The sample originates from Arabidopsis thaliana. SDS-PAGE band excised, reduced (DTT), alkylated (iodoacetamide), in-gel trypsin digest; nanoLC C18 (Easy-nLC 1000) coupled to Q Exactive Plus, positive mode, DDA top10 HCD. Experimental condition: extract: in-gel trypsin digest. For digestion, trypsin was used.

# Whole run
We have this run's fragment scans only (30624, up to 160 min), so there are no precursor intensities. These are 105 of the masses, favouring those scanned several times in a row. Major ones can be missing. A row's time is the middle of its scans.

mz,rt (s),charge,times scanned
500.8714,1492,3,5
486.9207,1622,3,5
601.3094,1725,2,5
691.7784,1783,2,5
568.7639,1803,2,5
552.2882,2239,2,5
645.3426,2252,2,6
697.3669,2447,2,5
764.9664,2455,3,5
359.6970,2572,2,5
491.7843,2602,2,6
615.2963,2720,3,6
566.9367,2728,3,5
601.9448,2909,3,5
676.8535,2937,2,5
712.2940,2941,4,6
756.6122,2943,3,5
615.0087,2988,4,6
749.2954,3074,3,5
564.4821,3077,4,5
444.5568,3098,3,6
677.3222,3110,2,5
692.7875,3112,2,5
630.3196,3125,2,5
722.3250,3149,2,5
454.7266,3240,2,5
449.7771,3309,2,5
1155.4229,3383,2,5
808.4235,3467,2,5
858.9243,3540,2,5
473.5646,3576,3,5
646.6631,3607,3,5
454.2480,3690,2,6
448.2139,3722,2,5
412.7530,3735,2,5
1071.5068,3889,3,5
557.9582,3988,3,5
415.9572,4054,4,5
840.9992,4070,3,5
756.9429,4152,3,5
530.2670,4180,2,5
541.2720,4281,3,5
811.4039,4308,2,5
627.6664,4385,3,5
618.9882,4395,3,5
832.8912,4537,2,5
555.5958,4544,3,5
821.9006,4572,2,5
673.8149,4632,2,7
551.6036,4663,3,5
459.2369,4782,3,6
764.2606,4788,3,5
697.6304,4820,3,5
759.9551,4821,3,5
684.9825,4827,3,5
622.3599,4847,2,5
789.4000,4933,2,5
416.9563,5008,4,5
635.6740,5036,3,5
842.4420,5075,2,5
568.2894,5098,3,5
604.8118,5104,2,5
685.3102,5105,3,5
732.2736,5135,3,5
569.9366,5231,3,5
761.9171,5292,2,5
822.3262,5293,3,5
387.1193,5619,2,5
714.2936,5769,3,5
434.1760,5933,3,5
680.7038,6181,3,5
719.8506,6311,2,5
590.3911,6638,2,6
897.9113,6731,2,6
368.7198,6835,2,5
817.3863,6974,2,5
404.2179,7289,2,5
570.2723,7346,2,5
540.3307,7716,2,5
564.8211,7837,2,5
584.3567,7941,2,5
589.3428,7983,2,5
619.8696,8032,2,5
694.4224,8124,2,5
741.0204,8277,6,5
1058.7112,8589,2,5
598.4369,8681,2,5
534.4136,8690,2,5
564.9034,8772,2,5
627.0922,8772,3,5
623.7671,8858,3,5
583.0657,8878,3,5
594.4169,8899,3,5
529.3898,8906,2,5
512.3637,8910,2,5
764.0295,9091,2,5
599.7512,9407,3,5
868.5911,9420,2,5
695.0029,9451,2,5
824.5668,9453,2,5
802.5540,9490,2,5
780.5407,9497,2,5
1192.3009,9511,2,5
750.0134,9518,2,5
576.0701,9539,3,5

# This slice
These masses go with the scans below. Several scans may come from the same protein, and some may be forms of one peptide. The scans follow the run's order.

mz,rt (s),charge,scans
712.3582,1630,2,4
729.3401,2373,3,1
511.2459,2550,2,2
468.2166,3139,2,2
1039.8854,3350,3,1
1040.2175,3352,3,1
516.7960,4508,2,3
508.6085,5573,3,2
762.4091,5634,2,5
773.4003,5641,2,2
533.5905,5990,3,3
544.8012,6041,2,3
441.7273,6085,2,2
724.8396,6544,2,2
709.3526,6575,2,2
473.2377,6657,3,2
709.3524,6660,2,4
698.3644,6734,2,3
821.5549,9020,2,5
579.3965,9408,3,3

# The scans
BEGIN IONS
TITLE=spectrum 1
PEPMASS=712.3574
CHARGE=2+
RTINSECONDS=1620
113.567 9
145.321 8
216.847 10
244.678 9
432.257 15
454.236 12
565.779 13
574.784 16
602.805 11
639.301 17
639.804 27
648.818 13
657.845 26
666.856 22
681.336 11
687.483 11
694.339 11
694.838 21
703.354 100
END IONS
Match: not identified

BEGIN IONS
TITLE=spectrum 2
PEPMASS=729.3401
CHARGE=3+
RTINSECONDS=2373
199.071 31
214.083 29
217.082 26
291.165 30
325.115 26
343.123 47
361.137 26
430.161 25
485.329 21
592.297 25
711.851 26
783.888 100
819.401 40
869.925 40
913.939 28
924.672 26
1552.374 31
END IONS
Match: SGSESTAGSIETNTGSKTEAGSK, probability 0.90
From: DUF1216 domain-containing protein (At3g28790, A0A654FGT3)
Fragment annotation: y16^2 = 783.888 | b4-H2O = 343.123 | y17^2 = 819.401 | y18^2 = 869.925 | int. SE-H2O = 199.071 | y3 = 291.165 | b3-H2O = 214.083 | int. SE = 217.082 | y14^2 = 711.851 | b4 = 361.137 | y6 = 592.297 | b5-H2O = 430.161

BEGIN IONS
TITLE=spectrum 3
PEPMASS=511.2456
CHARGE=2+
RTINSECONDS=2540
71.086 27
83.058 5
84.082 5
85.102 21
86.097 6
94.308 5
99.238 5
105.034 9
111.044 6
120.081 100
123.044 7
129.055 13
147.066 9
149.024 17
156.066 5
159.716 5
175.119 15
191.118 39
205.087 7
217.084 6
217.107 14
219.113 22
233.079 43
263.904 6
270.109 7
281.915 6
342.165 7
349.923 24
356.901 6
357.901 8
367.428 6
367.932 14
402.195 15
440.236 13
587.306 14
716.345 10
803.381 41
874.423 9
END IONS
Match: FASEFHQR, probability 0.99
From: Probable RNA helicase SDE3 (SDE3, Q8GYD9)
Fragment annotation: imm. F = 120.081 | y6 = 803.381 | a2 = 191.118 | b2 = 219.113 | y6^2 = 402.195 | y1 = 175.119 | y4 = 587.306 | y3 = 440.236 | y5 = 716.345 | y7 = 874.423 | int. SE = 217.084

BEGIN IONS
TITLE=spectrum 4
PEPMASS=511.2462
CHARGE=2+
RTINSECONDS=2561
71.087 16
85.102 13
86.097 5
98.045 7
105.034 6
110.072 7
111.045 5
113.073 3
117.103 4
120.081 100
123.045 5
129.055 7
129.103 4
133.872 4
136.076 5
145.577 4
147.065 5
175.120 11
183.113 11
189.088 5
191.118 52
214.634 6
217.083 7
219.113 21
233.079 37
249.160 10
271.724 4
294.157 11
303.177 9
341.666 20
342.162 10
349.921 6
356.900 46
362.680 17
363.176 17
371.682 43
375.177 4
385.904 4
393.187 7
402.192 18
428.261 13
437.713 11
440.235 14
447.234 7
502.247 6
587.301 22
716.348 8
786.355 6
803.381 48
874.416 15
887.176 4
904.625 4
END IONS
The same precursor as scan 3 and at about the same time. The peaks in common include scan 3's b2, y1, y3, y4, y5, y6, y6^2 and y7.
Match: FASEFHQR, probability 0.99
From: Probable RNA helicase SDE3 (SDE3, Q8GYD9)
Fragment annotation: imm. F = 120.081 | a2 = 191.118 | y6 = 803.381 | y4 = 587.301 | b2 = 219.113 | y6^2 = 402.192 | y7 = 874.416 | y3 = 440.235 | y7^2 = 437.713 | y4^2 = 294.157 | y1 = 175.120 | y2 = 303.177 | y5 = 716.348 | imm. H = 110.072 | int. SE = 217.083 | y6-H2O^2 = 393.187 | y6-NH3 = 786.355 | precursor-H2O^2 = 502.247 | int. SE-CO = 189.088

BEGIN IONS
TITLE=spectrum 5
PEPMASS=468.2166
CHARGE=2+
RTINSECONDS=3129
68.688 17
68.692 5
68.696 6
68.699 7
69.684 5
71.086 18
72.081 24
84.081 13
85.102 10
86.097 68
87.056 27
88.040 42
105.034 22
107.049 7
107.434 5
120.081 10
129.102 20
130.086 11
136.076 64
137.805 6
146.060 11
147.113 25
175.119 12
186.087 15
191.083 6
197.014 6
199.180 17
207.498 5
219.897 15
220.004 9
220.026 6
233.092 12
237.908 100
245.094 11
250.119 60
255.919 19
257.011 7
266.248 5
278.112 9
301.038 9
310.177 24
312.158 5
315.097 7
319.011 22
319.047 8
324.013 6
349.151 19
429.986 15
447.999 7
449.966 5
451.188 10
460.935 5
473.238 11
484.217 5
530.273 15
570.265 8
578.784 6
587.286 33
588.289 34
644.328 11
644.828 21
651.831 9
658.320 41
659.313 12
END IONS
Match: NYANYYK, probability 0.95
From: Probable RNA helicase SDE3 (SDE3, Q8GYD9)
Fragment annotation: imm. Y = 136.076 | a2 = 250.119 | y5 = 658.320 | y4 = 587.286 | a1 = 87.056 | y1 = 147.113 | y2 = 310.177 | y1-H2O = 129.102 | b3 = 349.151 | imm. K-NH3 = 84.081 | y1-NH3 = 130.086 | y3 = 473.238 | b2 = 278.112

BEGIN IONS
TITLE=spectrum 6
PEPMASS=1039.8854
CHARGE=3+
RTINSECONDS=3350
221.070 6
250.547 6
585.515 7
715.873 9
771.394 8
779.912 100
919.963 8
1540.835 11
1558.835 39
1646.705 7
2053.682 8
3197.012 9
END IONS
Match: LFSAAAAATVDTATAPVVKPRSGGGKGGESTNK selected as M+1, probability 0.60
From: Pentatricopeptide repeat-containing protein At4g02820, mitochondrial (C24_LOCUS16954, A0A5S9XPD2), if the peptide is right
Fragment annotation: y16^2 = 779.912 | b17 = 1558.835 | y16-H2O = 1540.835 | y16-NH3^2 = 771.394

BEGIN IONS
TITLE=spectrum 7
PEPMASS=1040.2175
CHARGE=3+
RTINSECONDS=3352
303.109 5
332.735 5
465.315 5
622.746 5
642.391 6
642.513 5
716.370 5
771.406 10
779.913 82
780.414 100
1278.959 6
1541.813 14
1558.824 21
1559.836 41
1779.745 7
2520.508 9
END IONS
Match: LFSAAAAATVDTATAPVVKPRSGGGKGGESTNK selected as M+2, probability 0.60
From: Pentatricopeptide repeat-containing protein At4g02820, mitochondrial (C24_LOCUS16954, A0A5S9XPD2), if the peptide is right
Fragment annotation: y16^2 M+1 = 780.414 | y16^2 = 779.913 | b17 M+1 = 1559.836 | b17 = 1558.824 | y16-NH3 = 1541.813 | y16-NH3^2 = 771.406

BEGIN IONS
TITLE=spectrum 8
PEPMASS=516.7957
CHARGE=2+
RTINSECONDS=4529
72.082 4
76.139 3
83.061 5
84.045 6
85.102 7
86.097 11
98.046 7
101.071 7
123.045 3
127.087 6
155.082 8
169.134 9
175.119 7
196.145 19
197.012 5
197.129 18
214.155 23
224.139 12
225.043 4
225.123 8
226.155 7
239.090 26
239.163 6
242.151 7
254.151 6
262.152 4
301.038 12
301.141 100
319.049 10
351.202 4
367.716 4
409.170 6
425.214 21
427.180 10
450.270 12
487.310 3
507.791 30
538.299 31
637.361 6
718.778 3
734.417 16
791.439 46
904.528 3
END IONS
Match: QLGPVIYSR, probability 0.99
From: Probable RNA helicase SDE3 (SDE3, Q8GYD9)
Fragment annotation: y7 = 791.439 | y4 = 538.299 | precursor-H2O^2 = 507.791 | a2 = 214.155 | y3 = 425.214 | int. PV = 197.129 | y6 = 734.417 | b2-H2O = 224.139 | imm. L/I = 86.097 | int. PV-CO = 169.134 | int. GP = 155.082 | b2-NH3 = 225.123 | a1 = 101.071 | b2 = 242.151 | y1 = 175.119 | int. GPV = 254.151 | imm. Q-NH3 = 84.045 | int. GP-CO = 127.087 | y5 = 637.361 | y2 = 262.152 | y6^2 = 367.716 | imm. V = 72.082 | y8 = 904.528

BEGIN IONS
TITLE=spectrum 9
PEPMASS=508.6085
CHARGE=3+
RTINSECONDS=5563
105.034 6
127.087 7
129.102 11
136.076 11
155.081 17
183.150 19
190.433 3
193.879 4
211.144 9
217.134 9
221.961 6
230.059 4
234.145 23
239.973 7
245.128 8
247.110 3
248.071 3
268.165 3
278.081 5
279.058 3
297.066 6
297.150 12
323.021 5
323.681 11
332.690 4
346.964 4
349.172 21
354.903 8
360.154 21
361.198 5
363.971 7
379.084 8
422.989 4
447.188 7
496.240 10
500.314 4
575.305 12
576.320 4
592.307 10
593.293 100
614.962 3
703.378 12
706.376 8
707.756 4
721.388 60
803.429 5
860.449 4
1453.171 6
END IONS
Match: KSLYTAGPLPFDSK, probability 0.99
From: Protein argonaute 5 (AGO5, Q9SJK3)
Fragment annotation: y5 = 593.293 | b7 = 721.388 | y2 = 234.145 | int. PFD = 360.154 | y3 = 349.172 | int. PL-CO = 183.150 | int. GP = 155.081 | b7-H2O = 703.378 | y5^2 = 297.150 | y1-H2O = 129.102 | b6-H2O^2 = 323.681 | imm. Y = 136.076 | y4 = 496.240 | int. PF-CO = 217.134 | int. PL = 211.144 | y6 = 706.376 | int. PF = 245.128 | int. PFDS = 447.188 | int. GP-CO = 127.087 | y7 = 803.429 | b7^2 = 361.198 | y8 = 860.449 | b6^2 = 332.690 | int. GPL = 268.165

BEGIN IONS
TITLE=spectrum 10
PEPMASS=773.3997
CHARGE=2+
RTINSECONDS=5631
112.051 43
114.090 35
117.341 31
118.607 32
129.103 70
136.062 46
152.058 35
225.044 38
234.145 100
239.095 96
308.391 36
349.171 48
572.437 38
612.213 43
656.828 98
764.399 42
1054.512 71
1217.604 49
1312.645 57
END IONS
Match: KSLYTAGPLPFDSK, carrying a sodium ion in place of a proton (+21.982 Da) at an undetermined site, probability 0.40
From: Protein argonaute 5 (AGO5, Q9SJK3), if the peptide is right
Fragment annotation: y2 = 234.145 | b12^2 = 656.828 | y10 = 1054.512 | y1-H2O = 129.103 | b12 = 1312.645 | precursor-H2O^2 = 764.399

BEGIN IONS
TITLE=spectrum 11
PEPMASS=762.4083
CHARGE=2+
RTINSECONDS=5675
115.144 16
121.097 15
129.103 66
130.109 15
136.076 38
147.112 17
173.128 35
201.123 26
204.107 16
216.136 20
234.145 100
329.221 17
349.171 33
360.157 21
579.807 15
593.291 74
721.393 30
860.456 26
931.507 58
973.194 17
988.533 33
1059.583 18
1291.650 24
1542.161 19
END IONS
Same neutral mass as scan 9, at another charge, but 2 min later. Shared peaks include that scan's b7, y2, y3, y5 and y8.
Match: KSLYTAGPLPFDSK, probability 0.99
From: Protein argonaute 5 (AGO5, Q9SJK3)
Fragment annotation: y2 = 234.145 | y5 = 593.291 | y1-H2O = 129.103 | b9 = 931.507 | imm. Y = 136.076 | int. SL-CO = 173.128 | y3 = 349.171 | b7 = 721.393 | int. SL = 201.123 | y8 = 860.456 | y12-NH3 = 1291.650 | int. PFD = 360.157 | b2 = 216.136 | b3 = 329.221 | y1 = 147.112 | b11-NH3^2 = 579.807

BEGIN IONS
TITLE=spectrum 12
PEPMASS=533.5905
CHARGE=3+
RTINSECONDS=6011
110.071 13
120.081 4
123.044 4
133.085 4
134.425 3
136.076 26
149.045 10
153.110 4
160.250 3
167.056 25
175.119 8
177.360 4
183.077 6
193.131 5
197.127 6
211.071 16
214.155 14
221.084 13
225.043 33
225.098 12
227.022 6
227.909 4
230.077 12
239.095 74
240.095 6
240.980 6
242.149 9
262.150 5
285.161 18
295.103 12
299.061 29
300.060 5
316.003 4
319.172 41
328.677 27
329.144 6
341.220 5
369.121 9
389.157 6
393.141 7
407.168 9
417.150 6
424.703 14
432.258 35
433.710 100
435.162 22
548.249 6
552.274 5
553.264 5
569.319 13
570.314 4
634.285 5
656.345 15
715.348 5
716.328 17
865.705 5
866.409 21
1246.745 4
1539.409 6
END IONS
Match: not identified

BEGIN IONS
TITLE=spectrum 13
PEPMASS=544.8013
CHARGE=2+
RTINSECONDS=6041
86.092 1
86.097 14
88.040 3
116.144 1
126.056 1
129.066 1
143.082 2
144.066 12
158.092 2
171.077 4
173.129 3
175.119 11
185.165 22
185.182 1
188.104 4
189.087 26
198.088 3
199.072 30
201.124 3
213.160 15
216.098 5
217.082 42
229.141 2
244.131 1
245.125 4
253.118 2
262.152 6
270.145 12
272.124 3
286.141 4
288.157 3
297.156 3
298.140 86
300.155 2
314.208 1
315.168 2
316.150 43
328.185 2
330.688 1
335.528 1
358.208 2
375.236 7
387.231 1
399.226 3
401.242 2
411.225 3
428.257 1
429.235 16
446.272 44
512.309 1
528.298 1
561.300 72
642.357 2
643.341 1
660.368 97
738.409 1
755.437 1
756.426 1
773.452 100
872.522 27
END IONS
Match: ESVIVSEGIR, probability 0.75
Fragment annotation: y7 = 773.452 | y6 = 660.368 | b3-H2O = 298.140 | y5 = 561.300 | b3 = 316.150 | b2 = 217.082 | b2-H2O = 199.072 | y8 = 872.522 | a2 = 189.087 | int. VI-CO = 185.165 | b4 = 429.235 | int. VI = 213.160 | imm. L/I = 86.097 | y1 = 175.119 | a3 = 288.157 | b4-H2O = 411.225 | a4 = 401.242 | y1-NH3 = 158.092 | int. EGI = 300.155 | y6-H2O = 642.357 | y7-NH3 = 756.426 | y6^2 = 330.688 | y6-NH3 = 643.341 | y7-H2O = 755.437 | b5 = 528.298 | y7^2 = 387.231

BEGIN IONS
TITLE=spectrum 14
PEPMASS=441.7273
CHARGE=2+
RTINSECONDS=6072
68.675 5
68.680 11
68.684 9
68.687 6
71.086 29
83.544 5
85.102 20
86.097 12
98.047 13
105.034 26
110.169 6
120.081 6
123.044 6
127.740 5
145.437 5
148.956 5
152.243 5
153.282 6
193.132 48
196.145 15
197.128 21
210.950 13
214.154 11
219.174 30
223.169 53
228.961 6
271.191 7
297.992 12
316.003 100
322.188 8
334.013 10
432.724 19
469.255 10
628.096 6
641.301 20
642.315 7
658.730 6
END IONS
Match: QLGDFFR, probability 0.45
From: 110 kDa U5 small nuclear ribonucleoprotein component CLO (CLO, Q9LNC5) (or a close relative), if the peptide is right
Fragment annotation: y5 = 641.301 | precursor-H2O^2 = 432.724 | imm. L/I = 86.097 | a2 = 214.154 | y3 = 469.255 | y2 = 322.188 | imm. F = 120.081

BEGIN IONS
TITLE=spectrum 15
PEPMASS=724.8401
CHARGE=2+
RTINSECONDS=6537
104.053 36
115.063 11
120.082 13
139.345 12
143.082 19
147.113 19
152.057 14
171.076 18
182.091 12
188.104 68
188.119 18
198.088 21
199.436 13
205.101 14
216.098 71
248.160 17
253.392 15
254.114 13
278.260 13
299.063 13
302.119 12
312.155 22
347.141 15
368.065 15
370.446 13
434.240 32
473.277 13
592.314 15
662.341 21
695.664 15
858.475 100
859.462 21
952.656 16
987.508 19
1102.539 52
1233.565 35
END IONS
Match: NTMDEPVDLWTK, probability 0.99
From: Probable RNA helicase SDE3 (SDE3, Q8GYD9)
Fragment annotation: y7 = 858.475 | b2 = 216.098 | a2 = 188.104 | y9 = 1102.539 | imm. M = 104.053 | y10 = 1233.565 | y3 = 434.240 | int. PVD = 312.155 | y5 = 662.341 | b2-H2O = 198.088 | y8 = 987.508 | y1 = 147.113 | y2 = 248.160 | b3 = 347.141

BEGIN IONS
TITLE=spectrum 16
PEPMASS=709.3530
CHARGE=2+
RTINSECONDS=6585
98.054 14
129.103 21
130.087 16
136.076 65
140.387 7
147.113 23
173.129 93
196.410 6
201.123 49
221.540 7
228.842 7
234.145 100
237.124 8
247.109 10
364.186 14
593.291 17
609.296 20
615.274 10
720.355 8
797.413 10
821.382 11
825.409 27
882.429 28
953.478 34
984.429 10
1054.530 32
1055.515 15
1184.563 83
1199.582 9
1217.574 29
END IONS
Match: SLYTAGPLPFDSK + a sodium ion in place of a proton (+21.982 Da) (site open), probability 0.90
From: Protein argonaute 5 (AGO5, Q9SJK3)
Fragment annotation: y2 = 234.145 | a2 = 173.129 | b11 = 1184.563 | imm. Y = 136.076 | b2 = 201.123 | y9 = 953.478 | y10 = 1054.530 | y11 = 1217.574 | y8 = 882.429 | y7 = 825.409 | y1 = 147.113 | y1-H2O = 129.103 | y11^2 = 609.296 | b6 = 593.291 | y1-NH3 = 130.087 | b3 = 364.186 | y5 = 615.274 | y11-H2O = 1199.582

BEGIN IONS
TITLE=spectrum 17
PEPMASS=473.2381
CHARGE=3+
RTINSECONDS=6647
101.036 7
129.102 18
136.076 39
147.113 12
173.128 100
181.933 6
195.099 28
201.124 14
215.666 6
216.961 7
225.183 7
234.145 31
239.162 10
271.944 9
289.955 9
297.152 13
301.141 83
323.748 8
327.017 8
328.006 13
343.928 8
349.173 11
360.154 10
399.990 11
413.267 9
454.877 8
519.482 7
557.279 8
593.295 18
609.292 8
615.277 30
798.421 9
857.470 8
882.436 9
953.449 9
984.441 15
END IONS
Match: unidentified

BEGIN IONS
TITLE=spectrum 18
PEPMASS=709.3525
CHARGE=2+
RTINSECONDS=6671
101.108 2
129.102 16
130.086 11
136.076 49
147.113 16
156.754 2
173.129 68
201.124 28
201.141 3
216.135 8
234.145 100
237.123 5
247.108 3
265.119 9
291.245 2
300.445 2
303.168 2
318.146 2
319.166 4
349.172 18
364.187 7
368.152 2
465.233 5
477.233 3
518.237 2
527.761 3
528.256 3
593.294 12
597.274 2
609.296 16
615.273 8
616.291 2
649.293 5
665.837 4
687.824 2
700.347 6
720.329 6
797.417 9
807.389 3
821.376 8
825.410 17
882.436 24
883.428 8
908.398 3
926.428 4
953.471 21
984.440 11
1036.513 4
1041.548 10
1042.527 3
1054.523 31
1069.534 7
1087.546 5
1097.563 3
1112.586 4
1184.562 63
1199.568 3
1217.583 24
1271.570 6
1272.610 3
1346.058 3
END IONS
Match: not identified

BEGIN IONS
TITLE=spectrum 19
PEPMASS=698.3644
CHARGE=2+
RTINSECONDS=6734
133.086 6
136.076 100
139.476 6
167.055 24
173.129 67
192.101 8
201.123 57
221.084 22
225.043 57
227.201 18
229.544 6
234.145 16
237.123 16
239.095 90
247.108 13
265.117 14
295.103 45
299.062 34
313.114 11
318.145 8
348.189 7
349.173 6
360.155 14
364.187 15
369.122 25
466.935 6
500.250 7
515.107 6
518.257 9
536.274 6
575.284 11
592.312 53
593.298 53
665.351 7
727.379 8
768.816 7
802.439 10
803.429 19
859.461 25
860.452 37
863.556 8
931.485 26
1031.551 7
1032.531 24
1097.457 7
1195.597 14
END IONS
Compared with scan 16, the neutral mass is about 21.98 Da lighter. Recurring here: that scan's b2, b3, b6 and y2. Shifted by that mass: that scan's y8 to 860.452, y9 to 931.485, y10 to 1032.531, y11 to 1195.597.
Match: SLYTAGPLPFDSK, probability 0.99
From: Protein argonaute 5 (AGO5, Q9SJK3)
Fragment annotation: imm. Y = 136.076 | a2 = 173.129 | b2 = 201.123 | b6 = 593.298 | y8 = 860.452 | y9 = 931.485 | y10 = 1032.531 | b8 = 803.429 | y2 = 234.145 | int. YT-CO = 237.123 | b3 = 364.187 | y11 = 1195.597 | int. PFD = 360.155 | int. YT = 265.117 | int. YT-H2O = 247.108 | b6-H2O = 575.284 | b5-H2O = 518.257 | y3 = 349.173 | b5 = 536.274

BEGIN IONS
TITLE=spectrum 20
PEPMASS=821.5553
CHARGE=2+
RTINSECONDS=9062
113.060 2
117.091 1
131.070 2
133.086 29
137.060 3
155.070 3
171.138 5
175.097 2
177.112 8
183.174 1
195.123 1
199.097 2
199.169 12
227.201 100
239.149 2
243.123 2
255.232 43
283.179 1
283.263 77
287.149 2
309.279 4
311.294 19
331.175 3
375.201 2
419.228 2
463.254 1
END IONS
Match: unassigned

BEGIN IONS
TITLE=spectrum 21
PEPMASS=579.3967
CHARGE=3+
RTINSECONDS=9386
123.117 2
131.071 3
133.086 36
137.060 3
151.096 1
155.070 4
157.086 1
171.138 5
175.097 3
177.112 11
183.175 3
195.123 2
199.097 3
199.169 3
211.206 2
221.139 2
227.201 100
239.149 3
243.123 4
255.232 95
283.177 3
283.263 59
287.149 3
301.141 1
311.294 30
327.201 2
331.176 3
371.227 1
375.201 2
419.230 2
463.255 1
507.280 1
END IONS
Match: no reliable match

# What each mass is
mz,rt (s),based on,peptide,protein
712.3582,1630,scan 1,unknown,-
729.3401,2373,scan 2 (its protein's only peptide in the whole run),SGSESTAGSIETNTGSKTEAGSK,DUF1216 domain-containing protein (A0A654FGT3) (rests on one peptide)
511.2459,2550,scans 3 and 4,FASEFHQR,SDE3
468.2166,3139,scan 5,NYANYYK,SDE3
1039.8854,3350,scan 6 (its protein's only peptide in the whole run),LFSAAAAATVDTATAPVVKPRSGGGKGGESTNK selected as M+1 (uncertain),"Pentatricopeptide repeat-containing protein At4g02820, mitochondrial (A0A5S9XPD2), if the peptide is right (rests on one peptide)"
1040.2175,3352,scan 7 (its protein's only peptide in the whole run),LFSAAAAATVDTATAPVVKPRSGGGKGGESTNK selected as M+2 (uncertain),"Pentatricopeptide repeat-containing protein At4g02820, mitochondrial (A0A5S9XPD2), if the peptide is right (rests on one peptide)"
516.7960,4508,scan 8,QLGPVIYSR,SDE3
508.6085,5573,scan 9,KSLYTAGPLPFDSK,AGO5
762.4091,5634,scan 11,KSLYTAGPLPFDSK,AGO5
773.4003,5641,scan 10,KSLYTAGPLPFDSK + a sodium ion in place of a proton (+21.982 Da) (site open) (only a guess),"AGO5, if the peptide is right"
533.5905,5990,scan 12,unknown,-
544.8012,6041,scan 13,ESVIVSEGIR (uncertain),-
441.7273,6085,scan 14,QLGDFFR (only a guess),"CLO (or a close relative), if the peptide is right"
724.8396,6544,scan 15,NTMDEPVDLWTK,SDE3
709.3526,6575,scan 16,SLYTAGPLPFDSK with a sodium ion in place of a proton (+21.982 Da); the site is not settled,AGO5
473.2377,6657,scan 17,unknown,-
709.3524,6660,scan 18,unknown,-
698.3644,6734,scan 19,SLYTAGPLPFDSK,AGO5
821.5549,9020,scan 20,unknown,-
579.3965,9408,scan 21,unknown,-

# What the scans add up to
- Scans 3, 4, 5, 8 and 15: 4 peptides of Probable RNA helicase SDE3 (SDE3, Q8GYD9). These scans cover residues 73-84, 244-250, 331-338 and 577-585 of its 1002 residues.
- Scans 9, 11, 16 and 19: 2 peptides of Protein argonaute 5 (AGO5, Q9SJK3). These scans cover residues 220-233 of its 997 residues. Scan 10 may belong here too.